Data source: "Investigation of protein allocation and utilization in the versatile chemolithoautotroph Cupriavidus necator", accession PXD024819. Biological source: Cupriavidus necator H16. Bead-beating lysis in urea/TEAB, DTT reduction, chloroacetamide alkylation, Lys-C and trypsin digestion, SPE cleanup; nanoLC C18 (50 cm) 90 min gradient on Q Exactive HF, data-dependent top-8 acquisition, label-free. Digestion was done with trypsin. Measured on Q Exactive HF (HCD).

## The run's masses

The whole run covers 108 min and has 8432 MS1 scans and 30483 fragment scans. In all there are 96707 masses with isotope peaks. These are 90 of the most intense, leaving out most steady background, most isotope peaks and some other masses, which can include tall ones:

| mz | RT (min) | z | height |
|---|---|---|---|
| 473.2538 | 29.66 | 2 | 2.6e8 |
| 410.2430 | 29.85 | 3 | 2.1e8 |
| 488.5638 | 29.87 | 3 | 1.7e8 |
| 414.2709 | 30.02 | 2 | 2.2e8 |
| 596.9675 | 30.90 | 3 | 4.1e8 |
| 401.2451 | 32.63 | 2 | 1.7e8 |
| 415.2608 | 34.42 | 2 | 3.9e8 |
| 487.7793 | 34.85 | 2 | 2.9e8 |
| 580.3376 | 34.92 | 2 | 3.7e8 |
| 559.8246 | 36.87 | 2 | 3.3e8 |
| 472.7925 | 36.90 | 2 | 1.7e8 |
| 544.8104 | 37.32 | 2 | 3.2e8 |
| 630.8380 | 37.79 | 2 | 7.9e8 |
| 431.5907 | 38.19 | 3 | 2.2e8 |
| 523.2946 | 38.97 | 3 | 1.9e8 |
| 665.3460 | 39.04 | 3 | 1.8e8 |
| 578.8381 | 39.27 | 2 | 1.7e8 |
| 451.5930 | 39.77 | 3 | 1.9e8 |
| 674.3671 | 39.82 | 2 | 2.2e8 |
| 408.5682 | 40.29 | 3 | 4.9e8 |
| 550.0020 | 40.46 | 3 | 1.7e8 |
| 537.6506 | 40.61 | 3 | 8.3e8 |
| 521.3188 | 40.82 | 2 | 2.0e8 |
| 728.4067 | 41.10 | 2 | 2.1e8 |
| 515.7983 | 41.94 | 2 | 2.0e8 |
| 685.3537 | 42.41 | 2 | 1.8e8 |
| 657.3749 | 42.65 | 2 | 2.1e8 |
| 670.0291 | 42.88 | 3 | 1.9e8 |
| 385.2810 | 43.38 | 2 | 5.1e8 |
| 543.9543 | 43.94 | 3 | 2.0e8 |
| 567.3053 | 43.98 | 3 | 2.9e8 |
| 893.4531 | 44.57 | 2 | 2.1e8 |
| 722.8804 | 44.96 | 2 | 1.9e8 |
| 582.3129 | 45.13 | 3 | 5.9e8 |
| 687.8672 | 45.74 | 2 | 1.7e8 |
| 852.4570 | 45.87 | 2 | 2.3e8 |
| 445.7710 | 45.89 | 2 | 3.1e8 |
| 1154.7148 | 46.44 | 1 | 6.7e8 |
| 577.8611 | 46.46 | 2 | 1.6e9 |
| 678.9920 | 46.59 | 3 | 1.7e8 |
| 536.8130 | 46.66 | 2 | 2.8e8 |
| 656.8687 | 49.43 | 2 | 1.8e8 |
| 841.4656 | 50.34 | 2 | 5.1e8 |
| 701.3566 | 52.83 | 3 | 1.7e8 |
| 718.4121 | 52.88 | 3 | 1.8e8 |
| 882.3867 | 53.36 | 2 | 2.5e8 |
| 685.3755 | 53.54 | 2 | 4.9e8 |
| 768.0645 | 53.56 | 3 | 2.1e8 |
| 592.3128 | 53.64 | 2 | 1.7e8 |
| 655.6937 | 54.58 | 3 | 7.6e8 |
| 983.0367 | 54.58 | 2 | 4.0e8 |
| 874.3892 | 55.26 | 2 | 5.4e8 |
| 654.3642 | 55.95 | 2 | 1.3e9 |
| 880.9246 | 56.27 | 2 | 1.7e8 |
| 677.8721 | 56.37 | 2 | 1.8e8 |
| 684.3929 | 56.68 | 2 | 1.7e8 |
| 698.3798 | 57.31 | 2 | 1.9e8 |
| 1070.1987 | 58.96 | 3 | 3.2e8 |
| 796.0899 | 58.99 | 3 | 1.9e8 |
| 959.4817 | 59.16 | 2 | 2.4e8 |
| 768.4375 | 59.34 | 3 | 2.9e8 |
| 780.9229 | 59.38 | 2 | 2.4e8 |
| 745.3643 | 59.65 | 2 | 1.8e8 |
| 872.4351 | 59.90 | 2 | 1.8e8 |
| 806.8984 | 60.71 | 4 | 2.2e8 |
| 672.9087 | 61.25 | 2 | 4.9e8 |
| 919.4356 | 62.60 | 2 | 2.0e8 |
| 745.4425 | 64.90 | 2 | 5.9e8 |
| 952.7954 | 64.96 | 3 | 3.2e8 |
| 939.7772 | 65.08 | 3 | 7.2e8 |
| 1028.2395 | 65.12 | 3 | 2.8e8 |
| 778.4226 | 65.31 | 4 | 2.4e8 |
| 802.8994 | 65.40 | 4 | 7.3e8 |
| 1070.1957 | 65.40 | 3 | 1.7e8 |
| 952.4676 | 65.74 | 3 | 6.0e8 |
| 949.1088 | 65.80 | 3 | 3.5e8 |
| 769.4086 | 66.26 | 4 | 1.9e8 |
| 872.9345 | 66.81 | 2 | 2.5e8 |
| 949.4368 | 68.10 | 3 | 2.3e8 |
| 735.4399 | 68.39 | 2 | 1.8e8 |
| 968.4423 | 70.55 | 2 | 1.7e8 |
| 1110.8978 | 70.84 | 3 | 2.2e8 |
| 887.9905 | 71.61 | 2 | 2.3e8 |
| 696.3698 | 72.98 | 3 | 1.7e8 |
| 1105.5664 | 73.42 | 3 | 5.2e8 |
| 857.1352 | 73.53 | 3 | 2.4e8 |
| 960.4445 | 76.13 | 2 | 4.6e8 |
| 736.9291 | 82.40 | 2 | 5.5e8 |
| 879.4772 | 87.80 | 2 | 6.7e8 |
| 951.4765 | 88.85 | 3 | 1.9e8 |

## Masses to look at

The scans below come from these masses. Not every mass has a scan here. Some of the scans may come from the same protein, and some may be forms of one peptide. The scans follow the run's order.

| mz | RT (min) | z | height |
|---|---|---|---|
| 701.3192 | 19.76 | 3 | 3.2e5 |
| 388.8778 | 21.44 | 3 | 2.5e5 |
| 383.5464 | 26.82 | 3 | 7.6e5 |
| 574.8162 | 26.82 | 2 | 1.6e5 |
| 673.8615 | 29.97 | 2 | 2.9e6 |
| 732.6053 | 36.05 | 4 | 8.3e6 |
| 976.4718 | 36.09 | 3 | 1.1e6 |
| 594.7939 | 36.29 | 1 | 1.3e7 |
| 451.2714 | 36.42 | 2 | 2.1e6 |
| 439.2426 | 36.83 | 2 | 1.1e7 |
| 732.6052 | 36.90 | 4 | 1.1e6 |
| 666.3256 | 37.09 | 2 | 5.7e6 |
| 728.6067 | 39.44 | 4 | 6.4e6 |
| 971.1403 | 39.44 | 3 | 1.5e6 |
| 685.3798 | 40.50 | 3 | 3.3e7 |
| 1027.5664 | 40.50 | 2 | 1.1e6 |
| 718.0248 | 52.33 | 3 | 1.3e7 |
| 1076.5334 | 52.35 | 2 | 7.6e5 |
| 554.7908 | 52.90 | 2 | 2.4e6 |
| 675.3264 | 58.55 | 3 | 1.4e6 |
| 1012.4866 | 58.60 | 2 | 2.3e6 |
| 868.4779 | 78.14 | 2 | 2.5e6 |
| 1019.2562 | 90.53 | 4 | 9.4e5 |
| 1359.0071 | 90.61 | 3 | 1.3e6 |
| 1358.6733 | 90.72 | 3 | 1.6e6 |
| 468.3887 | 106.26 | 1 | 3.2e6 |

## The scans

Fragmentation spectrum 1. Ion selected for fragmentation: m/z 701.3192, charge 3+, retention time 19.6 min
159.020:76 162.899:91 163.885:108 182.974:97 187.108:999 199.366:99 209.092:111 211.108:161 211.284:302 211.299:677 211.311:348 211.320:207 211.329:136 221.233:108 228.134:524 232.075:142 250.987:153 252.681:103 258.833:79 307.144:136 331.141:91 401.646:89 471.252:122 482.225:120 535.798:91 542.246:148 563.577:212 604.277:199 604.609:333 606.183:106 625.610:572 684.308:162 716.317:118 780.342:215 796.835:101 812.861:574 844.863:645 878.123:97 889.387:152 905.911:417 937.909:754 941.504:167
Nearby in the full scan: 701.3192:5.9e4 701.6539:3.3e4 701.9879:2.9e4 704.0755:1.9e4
Marked peaks: 187.108 is y2, 211.108 is b2-NH3, 228.134 is b2, 482.225 is PPASE internal, 625.610 is y17^3, 796.835 is y14-NH3^2, 889.387 is y16^2, 905.911 is y17-CH4SO^2, 937.909 is y17^2
Proposed peptides:
1) VQPPASEPM[+15.9949]HGM[+15.9949]NIHQEPA, probability 60%
2) none of these, probability 40%
Source protein: Hydrogenase maturation factor HypC (hypC, P31900), if the peptide is right

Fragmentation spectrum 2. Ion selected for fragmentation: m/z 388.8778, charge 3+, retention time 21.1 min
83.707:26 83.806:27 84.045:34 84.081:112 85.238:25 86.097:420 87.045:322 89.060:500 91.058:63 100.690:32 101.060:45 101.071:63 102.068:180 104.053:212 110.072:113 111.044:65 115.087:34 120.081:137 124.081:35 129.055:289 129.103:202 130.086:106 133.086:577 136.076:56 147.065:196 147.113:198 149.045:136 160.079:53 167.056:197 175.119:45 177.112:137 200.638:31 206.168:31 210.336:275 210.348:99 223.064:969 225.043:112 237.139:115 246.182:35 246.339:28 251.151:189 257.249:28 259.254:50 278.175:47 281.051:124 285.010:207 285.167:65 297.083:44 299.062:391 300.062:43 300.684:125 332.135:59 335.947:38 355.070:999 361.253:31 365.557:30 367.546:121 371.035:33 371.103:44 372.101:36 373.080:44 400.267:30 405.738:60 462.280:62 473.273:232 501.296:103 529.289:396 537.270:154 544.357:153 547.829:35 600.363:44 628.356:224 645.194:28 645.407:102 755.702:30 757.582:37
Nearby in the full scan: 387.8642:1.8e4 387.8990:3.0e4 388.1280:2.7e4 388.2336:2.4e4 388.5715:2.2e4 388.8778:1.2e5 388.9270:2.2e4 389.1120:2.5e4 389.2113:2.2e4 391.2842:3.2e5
Marked peaks: 84.081 is imm(K-NH3), 101.071 is a2, 104.053 is imm(M), 120.081 is imm(F), 129.103 is y1-H2O, 130.086 is y1-NH3, 147.113 is y1, 246.182 is y2, 285.167 is b3, 367.546 is precursor-CH4SO^3, 473.273 is y5-CH4SO, 501.296 is a5, 529.289 is b5, 537.270 is y5, 600.363 is a6, 628.356 is b6
Proposed peptides:
1) GARPFVM[+15.9949]GSVK, probability 90%
Source protein: Urease accessory protein UreG (ureG, Q0KCP3)

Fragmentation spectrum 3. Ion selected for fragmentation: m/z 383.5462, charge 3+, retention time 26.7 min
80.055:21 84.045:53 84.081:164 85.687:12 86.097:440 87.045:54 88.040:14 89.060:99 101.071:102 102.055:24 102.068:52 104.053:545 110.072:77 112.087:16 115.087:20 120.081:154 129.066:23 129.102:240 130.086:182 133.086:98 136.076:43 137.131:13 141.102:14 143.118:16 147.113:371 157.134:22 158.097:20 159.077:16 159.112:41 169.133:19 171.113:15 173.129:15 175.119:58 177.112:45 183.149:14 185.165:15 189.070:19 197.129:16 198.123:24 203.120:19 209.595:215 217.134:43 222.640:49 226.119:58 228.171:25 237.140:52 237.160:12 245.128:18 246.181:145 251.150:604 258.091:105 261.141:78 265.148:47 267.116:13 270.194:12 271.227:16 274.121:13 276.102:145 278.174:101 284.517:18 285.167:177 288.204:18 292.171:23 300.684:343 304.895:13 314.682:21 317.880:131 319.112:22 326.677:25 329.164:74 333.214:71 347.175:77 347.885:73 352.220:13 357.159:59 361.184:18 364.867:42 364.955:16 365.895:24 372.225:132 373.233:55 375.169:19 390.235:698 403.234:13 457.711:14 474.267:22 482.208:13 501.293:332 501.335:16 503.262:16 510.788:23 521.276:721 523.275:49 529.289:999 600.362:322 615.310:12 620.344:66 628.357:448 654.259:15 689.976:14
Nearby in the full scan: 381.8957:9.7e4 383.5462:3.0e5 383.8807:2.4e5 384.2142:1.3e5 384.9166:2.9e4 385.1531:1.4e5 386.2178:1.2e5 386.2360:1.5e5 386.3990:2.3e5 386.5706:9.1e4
Compared with scan 2, this peptide measures about 15.99 Da lighter. Shared peaks include that scan's b3, b5, b6, y1 and y2. Shifted by that mass: scan 2's y5 to 521.276.
Marked peaks: 84.081 is imm(K-NH3), 101.071 is a2, 104.053 is imm(M), 112.087 is imm(R-NH3), 120.081 is imm(F), 129.066 is b2, 129.102 is y1-H2O, 130.086 is y1-NH3, 147.113 is y1, 189.070 is MG internal, 217.134 is PF-CO internal, 228.171 is y2-H2O, 245.128 is PF internal, 246.181 is y2, 258.091 is MGS-H2O internal, 261.141 is y5^2, 265.148 is b5^2, 276.102 is MGS internal, 285.167 is b3, 314.682 is b6^2, 333.214 is y3, 372.225 is y4-H2O, 375.169 is VMGS internal, 390.235 is y4, 501.293 is a5, 503.262 is y5-H2O, 510.788 is y9^2, 521.276 is y5, 529.289 is b5, 600.362 is a6, 620.344 is y6, 628.357 is b6
Proposed peptides:
1) GARPFVMGSVK, probability 99%
Source protein: Urease accessory protein UreG (ureG, Q0KCP3)

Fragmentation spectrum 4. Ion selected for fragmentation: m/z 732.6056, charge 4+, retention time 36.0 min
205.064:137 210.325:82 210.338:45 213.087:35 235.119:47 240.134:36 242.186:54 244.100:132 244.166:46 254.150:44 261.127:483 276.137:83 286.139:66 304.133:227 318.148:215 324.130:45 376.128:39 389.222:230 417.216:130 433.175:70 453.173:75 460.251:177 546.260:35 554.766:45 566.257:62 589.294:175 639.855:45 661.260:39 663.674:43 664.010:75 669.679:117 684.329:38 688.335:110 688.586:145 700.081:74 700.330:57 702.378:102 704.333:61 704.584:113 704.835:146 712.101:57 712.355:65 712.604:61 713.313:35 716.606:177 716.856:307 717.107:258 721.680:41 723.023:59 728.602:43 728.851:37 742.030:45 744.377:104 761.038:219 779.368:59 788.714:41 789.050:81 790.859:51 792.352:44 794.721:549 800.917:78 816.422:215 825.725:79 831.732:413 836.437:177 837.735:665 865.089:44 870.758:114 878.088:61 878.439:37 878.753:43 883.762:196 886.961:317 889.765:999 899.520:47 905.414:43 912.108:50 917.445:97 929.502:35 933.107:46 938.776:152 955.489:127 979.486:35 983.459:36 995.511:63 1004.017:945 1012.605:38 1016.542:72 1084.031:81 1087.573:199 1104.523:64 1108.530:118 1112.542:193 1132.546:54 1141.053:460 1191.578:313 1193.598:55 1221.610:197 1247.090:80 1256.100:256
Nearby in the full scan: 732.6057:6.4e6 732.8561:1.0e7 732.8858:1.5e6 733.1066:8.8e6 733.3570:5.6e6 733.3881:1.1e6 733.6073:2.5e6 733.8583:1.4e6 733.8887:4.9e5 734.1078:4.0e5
Marked peaks: 205.064 is M[+15.9949]G internal, 235.119 is PH internal, 254.150 is b3-CH4SO, 261.127 is b2, 286.139 is GVE internal, 304.133 is M[+15.9949]GV internal, 318.148 is b3, 376.128 is TGGC[+57.0215] internal, 389.222 is a4, 417.216 is b4, 433.175 is M[+15.9949]GVE internal, 460.251 is y4, 546.260 is b5, 589.294 is y5, 669.679 is y18^3, 702.378 is y6, 704.333 is b7, 716.606 is precursor-CH4SO^4, 716.856 is precursor-CH4SO^4 13C, 717.107 is precursor-CH4SO^4 13C2, 723.023 is y19^3, 742.030 is y20^3, 744.377 is y13^2, 761.038 is y21^3, 794.721 is y22^3, 800.917 is y14^2, 816.422 is y7, 836.437 is y15^2, 837.735 is y23^3, 870.758 is y24^3, 878.439 is y16-NH3^2, 886.961 is y16^2, 889.765 is y25^3, 929.502 is y8, 938.776 is y26^3, 955.489 is y17^2, 995.511 is y18-NH3^2, 1004.017 is y18^2, 1016.542 is y9, 1084.031 is y19^2, 1087.573 is y10, 1112.542 is y20^2, 1132.546 is y21-NH3^2, 1141.053 is y21^2, 1191.578 is y22^2, 1247.090 is y23-H2O^2, 1256.100 is y23^2
Proposed peptides:
1) IM[+15.9949]GVETGGC[+57.0215]PHTAIREDASINLEAVDR, probability 99%
Source protein: Urease accessory protein UreG (ureG, Q0KCP3)

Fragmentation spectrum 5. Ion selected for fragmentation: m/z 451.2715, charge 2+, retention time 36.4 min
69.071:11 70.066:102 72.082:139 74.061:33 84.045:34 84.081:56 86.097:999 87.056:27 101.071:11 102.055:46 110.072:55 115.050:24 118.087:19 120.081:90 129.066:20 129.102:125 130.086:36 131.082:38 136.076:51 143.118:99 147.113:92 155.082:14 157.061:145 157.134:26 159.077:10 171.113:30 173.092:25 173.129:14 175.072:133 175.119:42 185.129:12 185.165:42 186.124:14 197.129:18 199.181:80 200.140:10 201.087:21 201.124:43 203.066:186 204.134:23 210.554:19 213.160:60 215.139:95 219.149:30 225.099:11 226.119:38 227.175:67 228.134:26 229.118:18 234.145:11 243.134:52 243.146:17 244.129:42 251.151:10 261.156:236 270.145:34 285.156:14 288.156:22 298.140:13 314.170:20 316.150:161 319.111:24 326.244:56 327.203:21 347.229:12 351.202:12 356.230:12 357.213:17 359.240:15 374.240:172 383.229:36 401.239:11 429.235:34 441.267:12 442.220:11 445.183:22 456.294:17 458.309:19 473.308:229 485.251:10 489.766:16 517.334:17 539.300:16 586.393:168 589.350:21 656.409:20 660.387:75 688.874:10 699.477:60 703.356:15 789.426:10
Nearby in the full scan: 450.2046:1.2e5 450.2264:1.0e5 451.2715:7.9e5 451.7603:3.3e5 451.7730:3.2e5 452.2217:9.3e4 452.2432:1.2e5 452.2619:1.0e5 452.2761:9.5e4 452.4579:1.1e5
Marked peaks: 72.082 is imm(V), 84.081 is imm(K-NH3), 86.097 is imm(L/I), 87.056 is imm(N), 129.102 is y1-H2O, 130.086 is y1-NH3, 147.113 is y1, 175.072 is a2, 185.165 is LV-CO internal, 199.181 is LL-CO internal, 200.140 is IN-CO internal, 201.124 is DL-CO internal, 203.066 is b2, 213.160 is LV internal, 227.175 is LL internal, 228.134 is IN internal, 229.118 is DL internal, 243.146 is y2-H2O, 244.129 is y2-NH3, 261.156 is y2, 288.156 is a3, 298.140 is b3-H2O, 316.150 is b3, 326.244 is LLV internal, 327.203 is VIN internal, 356.230 is y3-H2O, 357.213 is y3-NH3, 374.240 is y3, 401.239 is a4, 429.235 is b4, 473.308 is y4, 586.393 is y5, 699.477 is y6
Proposed peptides:
1) SDLLVINK, probability 99%
Source protein: Urease accessory protein UreG (ureG, Q0KCP3)

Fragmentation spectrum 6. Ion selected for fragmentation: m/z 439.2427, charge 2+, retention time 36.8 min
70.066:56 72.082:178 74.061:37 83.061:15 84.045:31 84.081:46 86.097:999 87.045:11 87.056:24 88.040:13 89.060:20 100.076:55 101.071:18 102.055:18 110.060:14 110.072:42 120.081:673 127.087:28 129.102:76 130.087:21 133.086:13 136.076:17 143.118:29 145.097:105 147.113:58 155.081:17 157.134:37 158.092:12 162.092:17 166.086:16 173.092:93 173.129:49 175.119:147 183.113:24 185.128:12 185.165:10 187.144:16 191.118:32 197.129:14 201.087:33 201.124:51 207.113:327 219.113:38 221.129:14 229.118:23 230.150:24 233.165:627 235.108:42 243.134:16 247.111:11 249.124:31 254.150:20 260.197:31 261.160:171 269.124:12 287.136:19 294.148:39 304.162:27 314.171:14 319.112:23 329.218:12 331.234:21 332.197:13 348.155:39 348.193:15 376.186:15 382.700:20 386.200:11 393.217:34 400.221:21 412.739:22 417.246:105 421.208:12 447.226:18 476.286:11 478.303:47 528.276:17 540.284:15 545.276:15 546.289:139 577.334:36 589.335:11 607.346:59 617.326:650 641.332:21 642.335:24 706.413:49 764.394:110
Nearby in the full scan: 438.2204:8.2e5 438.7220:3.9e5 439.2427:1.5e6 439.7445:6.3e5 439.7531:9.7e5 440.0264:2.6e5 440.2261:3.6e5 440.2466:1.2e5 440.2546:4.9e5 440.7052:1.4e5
Marked peaks: 84.045 is imm(E-H2O), 86.097 is imm(L/I), 102.055 is imm(E), 120.081 is imm(F), 158.092 is y1-NH3, 175.119 is y1, 191.118 is FA-CO internal, 201.087 is AE internal, 219.113 is FA internal, 233.165 is a2, 243.134 is EL internal, 261.160 is b2, 287.136 is y2-NH3, 304.162 is y2, 314.171 is AEL internal, 332.197 is b3, 348.155 is FAE internal, 382.700 is y6^2, 400.221 is y3-NH3, 417.246 is y3, 528.276 is y4-H2O, 546.289 is y4, 617.326 is y5, 764.394 is y6
Proposed peptides:
1) LFAELER, probability 99%
Source protein: Hydrogenase maturation factor HypC (hypC, P31900)
Further peaks fit a co-eluting peptide: ATVEFALK [z=2] - 147.113 is y1, 173.092 is b2, 260.197 is y2, 331.234 is y3, 478.303 is y4, 607.346 is y5, 706.413 is y6

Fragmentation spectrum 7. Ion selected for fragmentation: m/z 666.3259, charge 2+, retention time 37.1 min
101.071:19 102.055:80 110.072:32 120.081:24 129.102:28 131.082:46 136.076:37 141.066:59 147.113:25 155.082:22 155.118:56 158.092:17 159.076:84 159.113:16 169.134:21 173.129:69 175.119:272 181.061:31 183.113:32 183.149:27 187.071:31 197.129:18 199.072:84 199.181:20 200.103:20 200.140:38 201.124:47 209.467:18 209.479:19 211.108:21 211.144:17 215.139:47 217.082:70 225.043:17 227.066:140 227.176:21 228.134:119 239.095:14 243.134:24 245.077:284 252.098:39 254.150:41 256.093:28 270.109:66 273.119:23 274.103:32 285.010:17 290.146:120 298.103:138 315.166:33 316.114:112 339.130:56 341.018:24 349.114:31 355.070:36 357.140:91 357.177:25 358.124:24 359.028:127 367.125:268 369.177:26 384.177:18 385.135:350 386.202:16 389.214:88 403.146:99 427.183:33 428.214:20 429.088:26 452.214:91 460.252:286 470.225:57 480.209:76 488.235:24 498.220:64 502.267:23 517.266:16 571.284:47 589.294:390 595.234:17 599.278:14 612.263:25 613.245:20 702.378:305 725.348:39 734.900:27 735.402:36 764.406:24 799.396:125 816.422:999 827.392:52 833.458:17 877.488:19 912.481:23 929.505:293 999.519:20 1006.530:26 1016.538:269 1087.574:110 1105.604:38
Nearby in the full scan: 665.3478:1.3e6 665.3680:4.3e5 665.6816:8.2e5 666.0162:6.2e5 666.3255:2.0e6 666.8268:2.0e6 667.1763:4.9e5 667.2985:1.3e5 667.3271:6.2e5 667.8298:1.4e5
Against scan 4, the neutral mass is about 1595.76 Da lighter. Shared peaks include that scan's y4, y5, y6, y7, y8, y9 and y10.
Marked peaks: 102.055 is a1, 131.082 is AS-CO internal, 141.066 is AS-H2O internal, 158.092 is y1-NH3, 159.076 is AS internal, 173.129 is SI-CO internal, 175.119 is y1, 183.113 is SI-H2O internal, 187.071 is DA internal, 200.140 is IN-CO internal, 201.124 is SI internal, 215.139 is LE-CO internal, 217.082 is a2, 227.066 is b2-H2O, 228.134 is IN internal, 243.134 is LE internal, 245.077 is b2, 256.093 is DAS-H2O internal, 273.119 is y2-NH3, 274.103 is DAS internal, 290.146 is y2, 298.103 is b3-H2O, 315.166 is SIN internal, 316.114 is b3, 357.177 is NLE internal, 385.135 is b4-H2O, 386.202 is ASIN internal, 389.214 is y3, 403.146 is b4, 428.214 is NLEA internal, 460.252 is y4, 498.220 is b5-H2O, 571.284 is y5-H2O, 589.294 is y5, 612.263 is b6-H2O, 613.245 is b6-NH3, 702.378 is y6, 725.348 is b7-H2O, 799.396 is y7-NH3, 816.422 is y7, 912.481 is y8-NH3, 929.505 is y8, 999.519 is y9-NH3, 1016.538 is y9, 1087.574 is y10
Proposed peptides:
1) EDASINLEAVDR, probability 99%
Source protein: Urease accessory protein UreG (ureG, Q0KCP3)

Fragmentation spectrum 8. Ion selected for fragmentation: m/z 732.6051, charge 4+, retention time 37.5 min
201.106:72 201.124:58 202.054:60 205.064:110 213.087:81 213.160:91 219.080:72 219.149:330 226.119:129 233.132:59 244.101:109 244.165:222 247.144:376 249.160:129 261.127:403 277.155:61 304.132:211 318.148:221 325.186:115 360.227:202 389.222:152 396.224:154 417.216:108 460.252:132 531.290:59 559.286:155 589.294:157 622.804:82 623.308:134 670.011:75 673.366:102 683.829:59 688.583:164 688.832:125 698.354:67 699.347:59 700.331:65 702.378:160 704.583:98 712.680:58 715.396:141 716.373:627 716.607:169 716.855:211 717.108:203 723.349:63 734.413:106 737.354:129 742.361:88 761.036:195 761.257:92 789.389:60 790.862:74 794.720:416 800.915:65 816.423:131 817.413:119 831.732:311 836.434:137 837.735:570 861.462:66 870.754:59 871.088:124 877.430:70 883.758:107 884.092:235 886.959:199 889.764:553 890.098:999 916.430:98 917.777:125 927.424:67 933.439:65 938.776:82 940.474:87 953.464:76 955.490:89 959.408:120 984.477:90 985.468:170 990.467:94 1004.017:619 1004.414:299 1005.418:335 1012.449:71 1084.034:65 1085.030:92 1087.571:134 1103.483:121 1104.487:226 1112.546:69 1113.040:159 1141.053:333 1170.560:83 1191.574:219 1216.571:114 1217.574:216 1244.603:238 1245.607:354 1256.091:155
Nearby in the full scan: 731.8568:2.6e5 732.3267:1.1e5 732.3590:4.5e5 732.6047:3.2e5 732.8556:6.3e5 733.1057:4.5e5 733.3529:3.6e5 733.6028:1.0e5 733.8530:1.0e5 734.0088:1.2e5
The same precursor as scan 4. Shared peaks include that scan's y21^3, y22^2, y22^3, y23^2, y23^3, y24^3, y25^3 and y26^3.
Marked peaks: 233.132 is a2, 261.127 is b2, 304.132 is M[+15.9949]GV internal, 318.148 is b3, 389.222 is a4, 417.216 is b4, 460.252 is y4, 589.294 is y5, 702.378 is y6, 716.607 is precursor-CH4SO^4, 716.855 is precursor-CH4SO^4 13C, 717.108 is precursor-CH4SO^4 13C2, 761.036 is y21^3, 794.720 is y22^3, 800.915 is y14^2, 816.423 is y7, 836.434 is y15^2, 837.735 is y23^3, 870.754 is y24^3, 871.088 is y24^3 13C, 886.959 is y16^2, 889.764 is y25^3, 890.098 is y25^3 13C, 938.776 is y26^3, 955.490 is y17^2, 1004.017 is y18^2, 1084.034 is y19^2, 1087.571 is y10, 1112.546 is y20^2, 1113.040 is y20^2 13C, 1141.053 is y21^2, 1191.574 is y22^2, 1256.091 is y23^2
Proposed peptides:
1) IM[+15.9949]GVETGGC[+57.0215]PHTAIREDASINLEAVDR, probability 99%
Source protein: Urease accessory protein UreG (ureG, Q0KCP3)
Further peaks fit a co-eluting peptide: FVLVSEDDQADPK [z=2] - 244.165 is y2, 247.144 is b2, 360.227 is b3, 1004.414 is y9, 1103.483 is y10, 1216.571 is y11

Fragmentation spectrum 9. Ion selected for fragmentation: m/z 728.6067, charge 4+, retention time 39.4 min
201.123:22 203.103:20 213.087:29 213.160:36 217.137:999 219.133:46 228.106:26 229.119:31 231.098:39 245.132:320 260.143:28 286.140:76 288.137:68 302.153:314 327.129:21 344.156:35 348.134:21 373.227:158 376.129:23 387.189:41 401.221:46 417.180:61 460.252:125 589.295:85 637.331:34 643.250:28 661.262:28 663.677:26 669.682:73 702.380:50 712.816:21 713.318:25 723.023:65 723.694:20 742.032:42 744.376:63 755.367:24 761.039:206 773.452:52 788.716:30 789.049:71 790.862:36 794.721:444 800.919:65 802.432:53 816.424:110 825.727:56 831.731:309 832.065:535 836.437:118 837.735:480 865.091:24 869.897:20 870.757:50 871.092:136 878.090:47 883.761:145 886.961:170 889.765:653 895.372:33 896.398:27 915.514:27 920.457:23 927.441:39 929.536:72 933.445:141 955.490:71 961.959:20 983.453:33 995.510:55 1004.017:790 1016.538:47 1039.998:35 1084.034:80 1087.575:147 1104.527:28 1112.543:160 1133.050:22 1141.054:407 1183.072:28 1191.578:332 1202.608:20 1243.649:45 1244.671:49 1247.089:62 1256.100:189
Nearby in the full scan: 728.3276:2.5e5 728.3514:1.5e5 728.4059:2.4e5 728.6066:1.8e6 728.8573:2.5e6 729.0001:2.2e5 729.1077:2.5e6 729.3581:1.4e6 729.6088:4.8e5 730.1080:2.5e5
Compared with scan 8, the neutral mass is about 15.99 Da lighter. Recurring here: scan 8's y21^2, y21^3, y22^2, y22^3, y23^2, y23^3, y24^3 and y25^3. Moved by the same mass, divided by the ion's charge: scan 8's b2 to 245.132, b3 to 302.153, b4 to 401.221, y26^3 to 933.445.
Marked peaks: 201.123 is SI internal, 203.103 is ET-CO internal, 213.087 is ET-H2O internal, 217.137 is a2, 229.119 is VE internal, 231.098 is ET internal, 245.132 is b2, 286.140 is GVE internal, 288.137 is MGV internal, 302.153 is b3, 373.227 is a4, 376.129 is TGGC[+57.0215] internal, 387.189 is GVET internal, 401.221 is b4, 417.180 is MGVE internal, 460.252 is y4, 589.295 is y5, 637.331 is y17^3, 669.682 is y18^3, 702.380 is y6, 723.023 is y19^3, 742.032 is y20^3, 744.376 is y13^2, 761.039 is y21^3, 794.721 is y22^3, 800.919 is y14^2, 816.424 is y7, 836.437 is y15^2, 837.735 is y23^3, 870.757 is y24^3, 871.092 is y24^3 13C, 886.961 is y16^2, 889.765 is y25^3, 933.445 is y26^3, 955.490 is y17^2, 983.453 is b19-NH3^2, 995.510 is y18-NH3^2, 1004.017 is y18^2, 1016.538 is y9, 1084.034 is y19^2, 1087.575 is y10, 1112.543 is y20^2, 1141.054 is y21^2, 1183.072 is y22-NH3^2, 1191.578 is y22^2, 1202.608 is y11, 1247.089 is y23-H2O^2, 1256.100 is y23^2
Proposed peptides:
1) IMGVETGGC[+57.0215]PHTAIREDASINLEAVDR, probability 99%
Source protein: Urease accessory protein UreG (ureG, Q0KCP3)

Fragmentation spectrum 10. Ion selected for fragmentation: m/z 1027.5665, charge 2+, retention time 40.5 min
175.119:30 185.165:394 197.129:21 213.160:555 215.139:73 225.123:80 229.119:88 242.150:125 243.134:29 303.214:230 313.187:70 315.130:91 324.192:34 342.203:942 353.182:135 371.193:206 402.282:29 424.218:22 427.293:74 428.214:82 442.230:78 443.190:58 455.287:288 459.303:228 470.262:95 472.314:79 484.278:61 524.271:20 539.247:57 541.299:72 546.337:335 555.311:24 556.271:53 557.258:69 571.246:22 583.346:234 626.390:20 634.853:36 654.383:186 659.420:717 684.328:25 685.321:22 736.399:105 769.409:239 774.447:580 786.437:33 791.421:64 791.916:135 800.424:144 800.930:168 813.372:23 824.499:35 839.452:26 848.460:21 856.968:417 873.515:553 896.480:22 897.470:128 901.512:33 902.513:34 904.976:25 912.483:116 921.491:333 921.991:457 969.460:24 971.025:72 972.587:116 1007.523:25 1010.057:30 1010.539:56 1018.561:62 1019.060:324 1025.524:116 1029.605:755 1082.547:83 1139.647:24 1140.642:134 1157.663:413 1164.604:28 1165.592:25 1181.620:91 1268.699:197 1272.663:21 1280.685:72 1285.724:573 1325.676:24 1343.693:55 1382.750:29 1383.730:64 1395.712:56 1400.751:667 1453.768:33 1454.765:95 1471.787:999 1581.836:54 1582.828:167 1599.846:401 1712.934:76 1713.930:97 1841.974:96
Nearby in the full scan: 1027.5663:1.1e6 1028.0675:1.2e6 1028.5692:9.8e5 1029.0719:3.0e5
Marked peaks: 185.165 is a2, 213.160 is b2, 215.139 is EL-CO internal, 225.123 is EL-H2O internal, 229.119 is VE internal, 242.150 is LQ internal, 243.134 is EL internal, 303.214 is y2, 313.187 is LQA internal, 315.130 is QAD internal, 324.192 is b3-H2O, 342.203 is b3, 353.182 is ELQ-H2O internal, 371.193 is ELQ internal, 402.282 is y3, 427.293 is a4, 428.214 is LQAD internal, 442.230 is ELQA internal, 443.190 is QADQ internal, 455.287 is b4, 459.303 is y4, 470.262 is VELQ internal, 546.337 is y5, 583.346 is b5, 626.390 is a6, 634.853 is y12-NH3^2, 654.383 is b6, 659.420 is y6, 736.399 is y14^2, 769.409 is b7, 774.447 is y7, 791.421 is y15-H2O^2, 791.916 is y15-NH3^2, 800.424 is y15^2, 800.930 is y15^2 13C, 848.460 is y16-NH3^2, 856.968 is y16^2, 873.515 is y8, 897.470 is b8, 912.483 is y17-H2O^2, 921.491 is y17^2, 921.991 is y17^2 13C, 971.025 is y18^2, 972.587 is y9, 1007.523 is b9-H2O, 1018.561 is precursor-H2O^2, 1019.060 is precursor-NH3^2, 1025.524 is b9, 1029.605 is y10, 1082.547 is b10, 1139.647 is y11-H2O, 1140.642 is y11-NH3, 1157.663 is y11, 1181.620 is b11, 1268.699 is y12-NH3, 1280.685 is b12, 1285.724 is y12, 1382.750 is y13-H2O, 1383.730 is y13-NH3, 1395.712 is b13, 1400.751 is y13, 1453.768 is y14-H2O, 1454.765 is y14-NH3, 1471.787 is y14, 1581.836 is y15-H2O, 1582.828 is y15-NH3, 1599.846 is y15, 1712.934 is y16, 1713.930 is y16 13C, 1841.974 is y17
Proposed peptides:
1) LVELQADQQGVVDLSGVRK, probability 99%
Source protein: Hydrogenase maturation factor HypC (hypC, P31900)

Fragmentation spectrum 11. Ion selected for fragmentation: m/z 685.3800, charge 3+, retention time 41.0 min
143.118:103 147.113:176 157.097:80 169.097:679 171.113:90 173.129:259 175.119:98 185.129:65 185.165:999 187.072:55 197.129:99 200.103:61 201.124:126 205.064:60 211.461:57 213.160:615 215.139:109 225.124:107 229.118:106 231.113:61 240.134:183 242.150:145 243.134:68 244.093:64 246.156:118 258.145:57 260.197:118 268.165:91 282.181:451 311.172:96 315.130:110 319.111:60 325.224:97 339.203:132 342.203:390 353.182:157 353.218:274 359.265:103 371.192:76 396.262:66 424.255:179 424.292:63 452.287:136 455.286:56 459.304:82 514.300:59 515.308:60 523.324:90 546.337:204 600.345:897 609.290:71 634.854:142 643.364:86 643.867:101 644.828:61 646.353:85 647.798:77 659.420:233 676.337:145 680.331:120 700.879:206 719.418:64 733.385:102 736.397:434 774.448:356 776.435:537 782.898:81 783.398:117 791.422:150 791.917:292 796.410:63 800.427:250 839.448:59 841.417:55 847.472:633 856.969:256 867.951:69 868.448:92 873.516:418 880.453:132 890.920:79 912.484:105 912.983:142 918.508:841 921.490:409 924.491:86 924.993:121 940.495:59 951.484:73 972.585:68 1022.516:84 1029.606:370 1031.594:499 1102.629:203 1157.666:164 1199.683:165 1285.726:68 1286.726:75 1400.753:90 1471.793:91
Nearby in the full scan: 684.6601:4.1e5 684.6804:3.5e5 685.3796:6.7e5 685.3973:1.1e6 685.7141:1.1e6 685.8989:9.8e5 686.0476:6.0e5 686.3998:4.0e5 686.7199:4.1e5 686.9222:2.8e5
The same neutral mass as scan 10, in a different charge state. Recurring here: scan 10's y11, y12, y13, y14, y14^2, y15^2, y16^2 and y17^2.
Marked peaks: 147.113 is y1, 185.165 is a2, 213.160 is b2, 240.134 is LSG-H2O internal, 258.145 is LSG internal, 315.130 is QAD internal, 342.203 is b3, 353.182 is ELQ-H2O internal, 371.192 is ELQ internal, 455.286 is b4, 459.304 is y4, 515.308 is y10^2, 546.337 is y5, 634.854 is y12-NH3^2, 643.364 is y12^2, 643.867 is y12^2 13C, 659.420 is y6, 700.879 is y13^2, 736.397 is y14^2, 774.448 is y7, 791.422 is y15-H2O^2, 791.917 is y15-NH3^2, 800.427 is y15^2, 856.969 is y16^2, 873.516 is y8, 912.484 is y17-H2O^2, 912.983 is y17-NH3^2, 921.490 is y17^2, 972.585 is y9, 1029.606 is y10, 1157.666 is y11, 1285.726 is y12, 1286.726 is y12 13C, 1400.753 is y13, 1471.793 is y14
Proposed peptides:
1) LVELQADQQGVVDLSGVRK, probability 99%
Source protein: Hydrogenase maturation factor HypC (hypC, P31900)

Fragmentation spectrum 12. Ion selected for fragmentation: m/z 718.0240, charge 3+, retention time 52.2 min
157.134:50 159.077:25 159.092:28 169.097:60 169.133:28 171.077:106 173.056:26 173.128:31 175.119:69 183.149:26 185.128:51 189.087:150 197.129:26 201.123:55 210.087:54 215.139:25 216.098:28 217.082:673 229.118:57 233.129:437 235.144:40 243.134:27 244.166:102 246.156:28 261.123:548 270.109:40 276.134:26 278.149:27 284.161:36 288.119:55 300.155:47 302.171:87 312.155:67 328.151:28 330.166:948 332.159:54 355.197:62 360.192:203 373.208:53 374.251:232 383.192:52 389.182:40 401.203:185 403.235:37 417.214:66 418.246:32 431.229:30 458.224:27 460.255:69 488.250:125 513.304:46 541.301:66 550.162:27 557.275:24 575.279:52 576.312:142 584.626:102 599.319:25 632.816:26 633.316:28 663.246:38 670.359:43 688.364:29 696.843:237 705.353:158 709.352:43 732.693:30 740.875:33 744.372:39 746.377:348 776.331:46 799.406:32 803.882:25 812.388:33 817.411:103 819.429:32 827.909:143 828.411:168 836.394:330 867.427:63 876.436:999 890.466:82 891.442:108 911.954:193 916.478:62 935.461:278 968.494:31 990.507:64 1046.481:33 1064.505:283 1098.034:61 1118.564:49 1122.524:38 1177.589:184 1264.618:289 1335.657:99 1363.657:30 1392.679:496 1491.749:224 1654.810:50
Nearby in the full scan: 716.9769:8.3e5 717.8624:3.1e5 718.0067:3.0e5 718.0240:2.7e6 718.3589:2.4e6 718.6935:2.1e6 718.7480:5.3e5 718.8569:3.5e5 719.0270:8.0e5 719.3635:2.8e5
Marked peaks: 157.134 is LA-CO internal, 159.077 is AS internal, 169.097 is AP internal, 173.128 is SL-CO internal, 185.128 is LA internal, 189.087 is a2, 201.123 is SL internal, 215.139 is LE-CO internal, 216.098 is GAS internal, 217.082 is b2, 229.118 is DL internal, 233.129 is PY-CO internal, 243.134 is LE internal, 261.123 is PY internal, 300.155 is DLA internal, 302.171 is a3, 312.155 is b3-H2O, 330.166 is b3, 332.159 is APY internal, 360.192 is PYV internal, 373.208 is a4, 374.251 is y3, 383.192 is b4-H2O, 401.203 is b4, 417.214 is PYVG internal, 431.229 is APYV internal, 488.250 is PYVGA internal, 575.279 is PYVGAS internal, 576.312 is y5, 632.816 is y11^2, 633.316 is y11^2 13C, 696.843 is y13^2, 705.353 is y6, 746.377 is y14^2, 799.406 is b8-H2O, 817.411 is b8, 827.909 is y15^2, 828.411 is y15^2 13C, 836.394 is y7, 867.427 is y16-H2O^2, 876.436 is y16^2, 911.954 is y17^2, 935.461 is y8, 968.494 is y18^2, 1064.505 is y9, 1177.589 is y10, 1264.618 is y11, 1335.657 is y12, 1392.679 is y13, 1491.749 is y14, 1654.810 is y15
Proposed peptides:
1) TDLAPYVGASLEVMESDARK, probability 99%
Source protein: Urease accessory protein UreG (ureG, Q0KCP3)

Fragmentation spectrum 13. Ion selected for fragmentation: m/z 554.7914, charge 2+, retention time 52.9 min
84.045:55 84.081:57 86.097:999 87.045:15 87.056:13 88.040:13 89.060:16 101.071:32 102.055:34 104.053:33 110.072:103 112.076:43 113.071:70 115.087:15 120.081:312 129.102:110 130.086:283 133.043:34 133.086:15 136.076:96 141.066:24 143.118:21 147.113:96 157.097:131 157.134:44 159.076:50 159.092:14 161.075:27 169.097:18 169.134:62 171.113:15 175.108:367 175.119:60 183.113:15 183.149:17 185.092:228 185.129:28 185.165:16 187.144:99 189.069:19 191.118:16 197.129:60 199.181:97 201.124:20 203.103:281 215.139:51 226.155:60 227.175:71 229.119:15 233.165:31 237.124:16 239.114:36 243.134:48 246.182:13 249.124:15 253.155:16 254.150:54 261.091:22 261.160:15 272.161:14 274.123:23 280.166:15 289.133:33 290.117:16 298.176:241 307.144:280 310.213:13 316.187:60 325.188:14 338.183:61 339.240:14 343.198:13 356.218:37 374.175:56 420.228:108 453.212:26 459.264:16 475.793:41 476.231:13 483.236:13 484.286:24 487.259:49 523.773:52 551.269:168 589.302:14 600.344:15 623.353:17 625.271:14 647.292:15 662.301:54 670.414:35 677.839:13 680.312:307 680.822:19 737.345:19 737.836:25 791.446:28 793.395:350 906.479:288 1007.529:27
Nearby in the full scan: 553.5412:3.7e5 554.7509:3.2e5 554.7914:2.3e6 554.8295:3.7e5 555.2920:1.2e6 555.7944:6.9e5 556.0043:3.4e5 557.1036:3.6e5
Marked peaks: 84.045 is imm(E-H2O), 84.081 is imm(K-NH3), 86.097 is imm(L/I), 102.055 is imm(E), 104.053 is imm(M), 129.102 is y1-H2O, 130.086 is y1-NH3, 133.043 is imm(C(cam)), 147.113 is y1, 175.108 is a2, 185.092 is b2-H2O, 187.144 is TL-CO internal, 197.129 is TL-H2O internal, 199.181 is LL-CO internal, 203.103 is b2, 215.139 is TL internal, 227.175 is LL internal, 243.134 is LE internal, 261.091 is EM internal, 274.123 is LC[+57.0215] internal, 289.133 is y2-H2O, 290.117 is y2-NH3, 298.176 is b3-H2O, 307.144 is y2, 316.187 is b3, 356.218 is LLE internal, 374.175 is LEM internal, 420.228 is y3, 487.259 is LLEM internal, 551.269 is y4, 662.301 is y5-H2O, 680.312 is y5, 793.395 is y6, 906.479 is y7, 1007.529 is y8
Proposed peptides:
1) TTLLEMLC[+57.0215]K, probability 99%
Source protein: Urease accessory protein UreG (ureG, Q0KCP3)

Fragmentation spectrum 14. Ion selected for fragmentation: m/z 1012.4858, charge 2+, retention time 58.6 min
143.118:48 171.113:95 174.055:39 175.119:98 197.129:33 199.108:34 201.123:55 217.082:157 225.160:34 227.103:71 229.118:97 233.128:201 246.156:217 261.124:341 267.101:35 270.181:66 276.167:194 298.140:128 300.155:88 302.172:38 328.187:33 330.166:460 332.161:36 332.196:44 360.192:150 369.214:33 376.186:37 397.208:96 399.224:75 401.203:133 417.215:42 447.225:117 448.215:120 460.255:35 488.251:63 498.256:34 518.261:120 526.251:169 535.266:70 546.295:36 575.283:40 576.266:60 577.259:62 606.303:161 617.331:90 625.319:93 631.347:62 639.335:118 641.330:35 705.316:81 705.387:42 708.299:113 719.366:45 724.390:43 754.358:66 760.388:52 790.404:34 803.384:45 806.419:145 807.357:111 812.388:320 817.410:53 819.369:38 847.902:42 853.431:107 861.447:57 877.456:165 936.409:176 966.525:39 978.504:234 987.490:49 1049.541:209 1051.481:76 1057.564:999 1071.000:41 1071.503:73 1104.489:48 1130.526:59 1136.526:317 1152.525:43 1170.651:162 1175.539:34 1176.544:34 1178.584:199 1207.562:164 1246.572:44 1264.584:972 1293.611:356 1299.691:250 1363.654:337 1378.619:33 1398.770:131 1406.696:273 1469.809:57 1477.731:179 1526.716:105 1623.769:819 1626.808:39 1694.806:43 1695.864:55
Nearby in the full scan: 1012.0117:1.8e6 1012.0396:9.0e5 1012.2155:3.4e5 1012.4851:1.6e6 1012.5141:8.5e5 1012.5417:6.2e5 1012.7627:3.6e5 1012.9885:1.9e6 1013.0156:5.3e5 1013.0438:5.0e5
Relative to scan 12, the neutral mass is about 128.09 Da lighter. The peaks in common include scan 12's b2, b3, b4 and b8. Shifted by that mass: scan 12's y3 to 246.156 (y2 here), y5 to 448.215 (y4 here), y6 to 577.259 (y5 here), y7 to 708.299 (y6 here), y9 to 936.409 (y8 here).
Marked peaks: 175.119 is y1, 217.082 is b2, 246.156 is y2, 300.155 is DLA internal, 302.172 is a3, 330.166 is b3, 332.161 is APY internal, 360.192 is PYV internal, 397.208 is DLAP internal, 401.203 is b4, 417.215 is PYVG internal, 448.215 is y4, 488.251 is PYVGA internal, 498.256 is b5, 575.283 is PYVGAS internal, 577.259 is y5, 708.299 is y6, 760.388 is b7, 803.384 is y15-H2O^2, 812.388 is y15^2, 817.410 is b8, 847.902 is y16^2, 936.409 is y8, 1136.526 is y10, 1207.562 is y11, 1246.572 is y12-H2O, 1264.584 is y12, 1363.654 is y13, 1526.716 is y14, 1623.769 is y15, 1694.806 is y16
Proposed peptides:
1) TDLAPYVGASLEVMESDAR, probability 99%
Source protein: Urease accessory protein UreG (ureG, Q0KCP3)

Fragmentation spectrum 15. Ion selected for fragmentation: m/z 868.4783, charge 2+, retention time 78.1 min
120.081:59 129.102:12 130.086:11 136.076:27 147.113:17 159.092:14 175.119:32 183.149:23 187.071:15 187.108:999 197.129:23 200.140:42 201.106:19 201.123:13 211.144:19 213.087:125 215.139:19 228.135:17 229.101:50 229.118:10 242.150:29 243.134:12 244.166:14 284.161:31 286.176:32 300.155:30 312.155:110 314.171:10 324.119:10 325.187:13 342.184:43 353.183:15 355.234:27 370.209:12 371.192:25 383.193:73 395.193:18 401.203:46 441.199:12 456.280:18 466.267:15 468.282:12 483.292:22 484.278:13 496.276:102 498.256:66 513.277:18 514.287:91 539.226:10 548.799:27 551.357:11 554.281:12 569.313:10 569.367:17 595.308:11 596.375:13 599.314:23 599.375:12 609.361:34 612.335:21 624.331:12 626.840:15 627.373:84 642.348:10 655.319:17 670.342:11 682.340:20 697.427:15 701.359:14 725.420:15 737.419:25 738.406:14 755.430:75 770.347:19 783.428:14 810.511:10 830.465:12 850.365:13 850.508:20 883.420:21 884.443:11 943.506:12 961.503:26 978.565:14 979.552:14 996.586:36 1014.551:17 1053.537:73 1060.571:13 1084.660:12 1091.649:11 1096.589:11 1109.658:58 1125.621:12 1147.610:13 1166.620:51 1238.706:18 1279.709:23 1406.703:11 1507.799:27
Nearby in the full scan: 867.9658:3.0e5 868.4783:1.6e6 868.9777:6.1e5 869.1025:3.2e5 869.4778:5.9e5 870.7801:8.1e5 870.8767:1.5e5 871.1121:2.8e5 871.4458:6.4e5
Marked peaks: 187.071 is b2, 187.108 is y2, 197.129 is VP internal, 213.087 is PD internal, 215.139 is IT internal, 242.150 is LQ internal, 243.134 is LE internal, 286.176 is y3, 300.155 is b3, 312.155 is PDV internal, 353.183 is QLE-H2O internal, 355.234 is LLQ internal, 370.209 is QLQ internal, 371.192 is QLE internal, 383.193 is b4-H2O, 401.203 is b4, 441.199 is EPDV internal, 456.280 is TLLQ internal, 483.292 is LQLQ internal, 484.278 is LQLE internal, 496.276 is b5-H2O, 498.256 is y5, 514.287 is b5, 599.375 is a6, 609.361 is b6-H2O, 627.373 is b6, 737.419 is b7-H2O, 738.406 is b7-NH3, 755.430 is b7, 850.508 is b8-H2O, 978.565 is b9-H2O, 979.552 is b9-NH3, 1091.649 is b10-H2O, 1109.658 is b10, 1238.706 is b11
Proposed peptides:
1) DAITLLQLQLEPDVPA, probability 95%
Source protein: DUF465 domain-containing protein (H16_A1431, Q0KBQ5)

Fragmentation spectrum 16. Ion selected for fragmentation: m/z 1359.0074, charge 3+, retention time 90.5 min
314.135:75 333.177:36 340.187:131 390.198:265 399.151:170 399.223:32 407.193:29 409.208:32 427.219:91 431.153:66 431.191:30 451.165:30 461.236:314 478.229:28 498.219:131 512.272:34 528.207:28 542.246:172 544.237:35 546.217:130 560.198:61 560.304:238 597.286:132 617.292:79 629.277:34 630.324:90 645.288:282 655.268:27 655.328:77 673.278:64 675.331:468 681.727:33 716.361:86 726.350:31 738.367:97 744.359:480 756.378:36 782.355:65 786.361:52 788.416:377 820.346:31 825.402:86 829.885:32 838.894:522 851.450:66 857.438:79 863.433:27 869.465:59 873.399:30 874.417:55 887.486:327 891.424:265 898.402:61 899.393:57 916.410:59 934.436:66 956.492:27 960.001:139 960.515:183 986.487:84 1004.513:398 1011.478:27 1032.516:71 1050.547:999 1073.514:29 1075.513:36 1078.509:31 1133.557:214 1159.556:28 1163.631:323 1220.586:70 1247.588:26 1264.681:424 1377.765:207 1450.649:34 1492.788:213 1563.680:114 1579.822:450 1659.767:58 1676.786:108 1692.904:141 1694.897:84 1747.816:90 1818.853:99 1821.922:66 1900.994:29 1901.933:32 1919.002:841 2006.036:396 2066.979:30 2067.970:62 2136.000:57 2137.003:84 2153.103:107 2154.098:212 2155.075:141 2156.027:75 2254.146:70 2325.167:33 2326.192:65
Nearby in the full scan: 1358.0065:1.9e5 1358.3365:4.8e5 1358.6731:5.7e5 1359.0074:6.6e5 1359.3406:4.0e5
Marked peaks: 314.135 is SPE internal, 333.177 is y3, 340.187 is PEL internal, 390.198 is y4, 399.151 is PDAD internal, 399.223 is IDVA internal, 407.193 is ATFS internal, 427.219 is SPEL internal, 431.191 is b4, 461.236 is y5, 498.219 is PDADV internal, 528.207 is b5-H2O, 542.246 is PELSD internal, 546.217 is b5, 560.304 is y6, 597.286 is PDADVV internal, 617.292 is a6, 645.288 is b6, 655.328 is PELSDL internal, 675.331 is y7, 716.361 is a7, 726.350 is b7-H2O, 744.359 is b7, 788.416 is y8, 863.433 is a8, 869.465 is y9-H2O, 887.486 is y9, 891.424 is b8, 960.001 is y18^2, 1004.513 is b9, 1050.547 is y10, 1133.557 is b10, 1163.631 is y11, 1220.586 is b11, 1264.681 is y12, 1377.765 is y13, 1492.788 is y14, 1579.822 is y15, 1659.767 is b16-NH3, 1676.786 is b16, 1692.904 is y16, 1747.816 is b17, 1818.853 is b18, 1900.994 is y18-H2O, 1919.002 is y18, 2006.036 is y19, 2066.979 is b20, 2067.970 is b20 13C, 2136.000 is b21-H2O, 2137.003 is b21-H2O 13C, 2153.103 is y20, 2154.098 is y20 13C, 2254.146 is y21, 2325.167 is y22
Proposed peptides:
1) FPDADVVFIESGGDNLAATFSPELSDLTIYVIDVAGGEK as its M+3 isotope, probability 99%
Source protein: Urease accessory protein UreG (ureG, Q0KCP3)

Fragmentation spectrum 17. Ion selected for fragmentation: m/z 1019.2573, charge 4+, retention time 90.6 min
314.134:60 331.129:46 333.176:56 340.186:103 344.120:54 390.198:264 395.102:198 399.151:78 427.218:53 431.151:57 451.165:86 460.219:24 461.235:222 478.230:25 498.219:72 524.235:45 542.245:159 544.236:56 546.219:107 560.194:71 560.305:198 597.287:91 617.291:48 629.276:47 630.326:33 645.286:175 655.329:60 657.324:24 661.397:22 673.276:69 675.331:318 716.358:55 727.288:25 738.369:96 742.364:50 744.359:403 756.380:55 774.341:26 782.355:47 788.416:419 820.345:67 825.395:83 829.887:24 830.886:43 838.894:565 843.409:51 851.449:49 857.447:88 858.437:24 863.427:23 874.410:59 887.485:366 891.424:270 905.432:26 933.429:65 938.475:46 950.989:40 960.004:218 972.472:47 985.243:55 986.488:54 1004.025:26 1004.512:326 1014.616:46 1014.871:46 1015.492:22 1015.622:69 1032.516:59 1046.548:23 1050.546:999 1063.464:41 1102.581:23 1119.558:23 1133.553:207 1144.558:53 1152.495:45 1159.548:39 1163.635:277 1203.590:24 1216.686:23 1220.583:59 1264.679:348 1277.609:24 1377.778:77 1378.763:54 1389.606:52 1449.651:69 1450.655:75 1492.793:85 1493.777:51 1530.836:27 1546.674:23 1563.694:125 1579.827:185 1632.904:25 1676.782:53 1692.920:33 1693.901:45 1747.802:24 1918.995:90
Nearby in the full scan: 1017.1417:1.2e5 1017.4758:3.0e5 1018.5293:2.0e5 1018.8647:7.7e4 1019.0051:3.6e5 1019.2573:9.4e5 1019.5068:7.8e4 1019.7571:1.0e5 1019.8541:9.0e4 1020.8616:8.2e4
Marked peaks: 314.134 is SPE internal, 333.176 is y3, 340.186 is PEL internal, 344.120 is GGDN internal, 390.198 is y4, 399.151 is PDAD internal, 427.218 is SPEL internal, 461.235 is y5, 498.219 is PDADV internal, 542.245 is PELSD internal, 546.219 is b5, 560.305 is y6, 597.287 is PDADVV internal, 617.291 is a6, 645.286 is b6, 655.329 is PELSDL internal, 657.324 is y7-H2O, 675.331 is y7, 716.358 is a7, 744.359 is b7, 788.416 is y8, 863.427 is a8, 887.485 is y9, 891.424 is b8, 950.989 is y18-H2O^2, 960.004 is y18^2, 986.488 is b9-H2O, 1004.512 is b9, 1050.546 is y10, 1133.553 is b10, 1163.635 is y11, 1220.583 is b11, 1264.679 is y12, 1277.609 is b12, 1377.778 is y13, 1449.651 is b14, 1450.655 is b14 13C, 1492.793 is y14, 1546.674 is b15-NH3, 1563.694 is b15, 1579.827 is y15, 1676.782 is b16, 1692.920 is y16, 1747.802 is b17, 1918.995 is y18
Proposed peptides:
1) FPDADVVFIESGGDNLAATFSPELSDLTIYVIDVAGGEK as its M+2 isotope, probability 99%
Source protein: Urease accessory protein UreG (ureG, Q0KCP3)

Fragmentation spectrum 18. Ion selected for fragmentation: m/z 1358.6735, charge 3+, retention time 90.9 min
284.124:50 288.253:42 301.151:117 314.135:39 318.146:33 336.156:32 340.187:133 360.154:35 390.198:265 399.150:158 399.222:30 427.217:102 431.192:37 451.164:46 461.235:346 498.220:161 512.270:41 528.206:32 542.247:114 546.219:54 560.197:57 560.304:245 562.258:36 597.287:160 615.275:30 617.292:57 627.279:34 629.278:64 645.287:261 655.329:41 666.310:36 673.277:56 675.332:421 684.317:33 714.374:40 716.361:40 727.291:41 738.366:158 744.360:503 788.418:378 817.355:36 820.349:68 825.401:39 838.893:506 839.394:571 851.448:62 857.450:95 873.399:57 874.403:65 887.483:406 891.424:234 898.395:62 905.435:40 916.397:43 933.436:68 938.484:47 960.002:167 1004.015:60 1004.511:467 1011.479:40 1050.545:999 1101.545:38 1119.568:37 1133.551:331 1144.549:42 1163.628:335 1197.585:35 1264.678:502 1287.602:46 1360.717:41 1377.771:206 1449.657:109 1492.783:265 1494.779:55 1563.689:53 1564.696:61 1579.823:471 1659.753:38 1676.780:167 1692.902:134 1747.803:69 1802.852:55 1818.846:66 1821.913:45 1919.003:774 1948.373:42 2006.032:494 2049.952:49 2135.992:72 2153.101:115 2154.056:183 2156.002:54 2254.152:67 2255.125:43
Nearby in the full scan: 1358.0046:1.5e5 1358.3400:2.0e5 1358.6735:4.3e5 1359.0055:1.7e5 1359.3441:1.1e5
Marked peaks: 284.124 is PDA internal, 314.135 is SPE internal, 318.146 is TFS-H2O internal, 336.156 is TFS internal, 340.187 is PEL internal, 360.154 is b3, 390.198 is y4, 399.150 is PDAD internal, 399.222 is IDVA internal, 427.217 is SPEL internal, 431.192 is b4, 461.235 is y5, 498.220 is PDADV internal, 528.206 is b5-H2O, 542.247 is PELSD internal, 546.219 is b5, 560.304 is y6, 597.287 is PDADVV internal, 617.292 is a6, 627.279 is b6-H2O, 645.287 is b6, 655.329 is PELSDL internal, 675.332 is y7, 716.361 is a7, 744.360 is b7, 788.418 is y8, 887.483 is y9, 891.424 is b8, 960.002 is y18^2, 1004.511 is b9, 1050.545 is y10, 1133.551 is b10, 1163.628 is y11, 1264.678 is y12, 1377.771 is y13, 1449.657 is b14, 1492.783 is y14, 1563.689 is b15, 1564.696 is b15 13C, 1579.823 is y15, 1659.753 is b16-NH3, 1676.780 is b16, 1692.902 is y16, 1747.803 is b17, 1818.846 is b18, 1919.003 is y18, 2006.032 is y19, 2049.952 is b20-NH3, 2135.992 is b21-H2O, 2153.101 is y20, 2254.152 is y21
Proposed peptides:
1) FPDADVVFIESGGDNLAATFSPELSDLTIYVIDVAGGEK as its M+2 isotope, probability 99%
Source protein: Urease accessory protein UreG (ureG, Q0KCP3)

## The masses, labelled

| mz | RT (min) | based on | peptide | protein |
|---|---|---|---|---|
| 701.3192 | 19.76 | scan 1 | VQPPASEPM[+15.9949]HGM[+15.9949]NIHQEPA (uncertain) | hypC, if the peptide is right |
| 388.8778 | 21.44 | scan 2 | GARPFVM[+15.9949]GSVK | ureG |
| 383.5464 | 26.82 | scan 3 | GARPFVMGSVK | ureG |
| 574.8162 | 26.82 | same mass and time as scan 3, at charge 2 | GARPFVMGSVK | ureG |
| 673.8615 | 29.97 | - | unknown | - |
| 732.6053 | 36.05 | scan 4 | IM[+15.9949]GVETGGC[+57.0215]PHTAIREDASINLEAVDR | ureG |
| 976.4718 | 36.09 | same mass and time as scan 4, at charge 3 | IM[+15.9949]GVETGGC[+57.0215]PHTAIREDASINLEAVDR | ureG |
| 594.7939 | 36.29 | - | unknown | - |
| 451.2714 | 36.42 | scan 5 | SDLLVINK | ureG |
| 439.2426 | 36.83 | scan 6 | LFAELER | hypC |
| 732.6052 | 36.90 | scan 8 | IM[+15.9949]GVETGGC[+57.0215]PHTAIREDASINLEAVDR | ureG |
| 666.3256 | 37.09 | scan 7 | EDASINLEAVDR | ureG |
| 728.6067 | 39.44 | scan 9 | IMGVETGGC[+57.0215]PHTAIREDASINLEAVDR | ureG |
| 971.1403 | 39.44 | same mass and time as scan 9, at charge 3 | IMGVETGGC[+57.0215]PHTAIREDASINLEAVDR | ureG |
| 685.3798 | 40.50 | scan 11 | LVELQADQQGVVDLSGVRK | hypC |
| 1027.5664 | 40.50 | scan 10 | LVELQADQQGVVDLSGVRK | hypC |
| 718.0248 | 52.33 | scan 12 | TDLAPYVGASLEVMESDARK | ureG |
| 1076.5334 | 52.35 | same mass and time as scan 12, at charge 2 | TDLAPYVGASLEVMESDARK | ureG |
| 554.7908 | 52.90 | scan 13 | TTLLEMLC[+57.0215]K | ureG |
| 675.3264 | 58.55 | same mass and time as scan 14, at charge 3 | TDLAPYVGASLEVMESDAR | ureG |
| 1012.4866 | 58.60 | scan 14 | TDLAPYVGASLEVMESDAR | ureG |
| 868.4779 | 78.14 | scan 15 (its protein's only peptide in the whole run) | DAITLLQLQLEPDVPA | DUF465 domain-containing protein (Q0KBQ5) (rests on one peptide) |
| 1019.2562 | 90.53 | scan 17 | FPDADVVFIESGGDNLAATFSPELSDLTIYVIDVAGGEK as its M+2 isotope | ureG |
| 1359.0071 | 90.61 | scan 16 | FPDADVVFIESGGDNLAATFSPELSDLTIYVIDVAGGEK as its M+3 isotope | ureG |
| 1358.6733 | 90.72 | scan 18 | FPDADVVFIESGGDNLAATFSPELSDLTIYVIDVAGGEK as its M+2 isotope | ureG |
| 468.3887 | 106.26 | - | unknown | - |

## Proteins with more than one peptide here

- Scans 2, 3, 4, 5, 7, 8, 9, 12, 13, 14, 16, 17 and 18: 8 peptides of Urease accessory protein UreG (ureG, Q0KCP3). These scans cover residues 25-33, 68-94, 99-137, 149-176 and 179-189 of its 209 residues.
- Scans 6, 10 and 11: 2 peptides of Hydrogenase maturation factor HypC (hypC, P31900). These scans cover residues 9-27 and 65-71 of its 90 residues. Scan 1 may belong here too.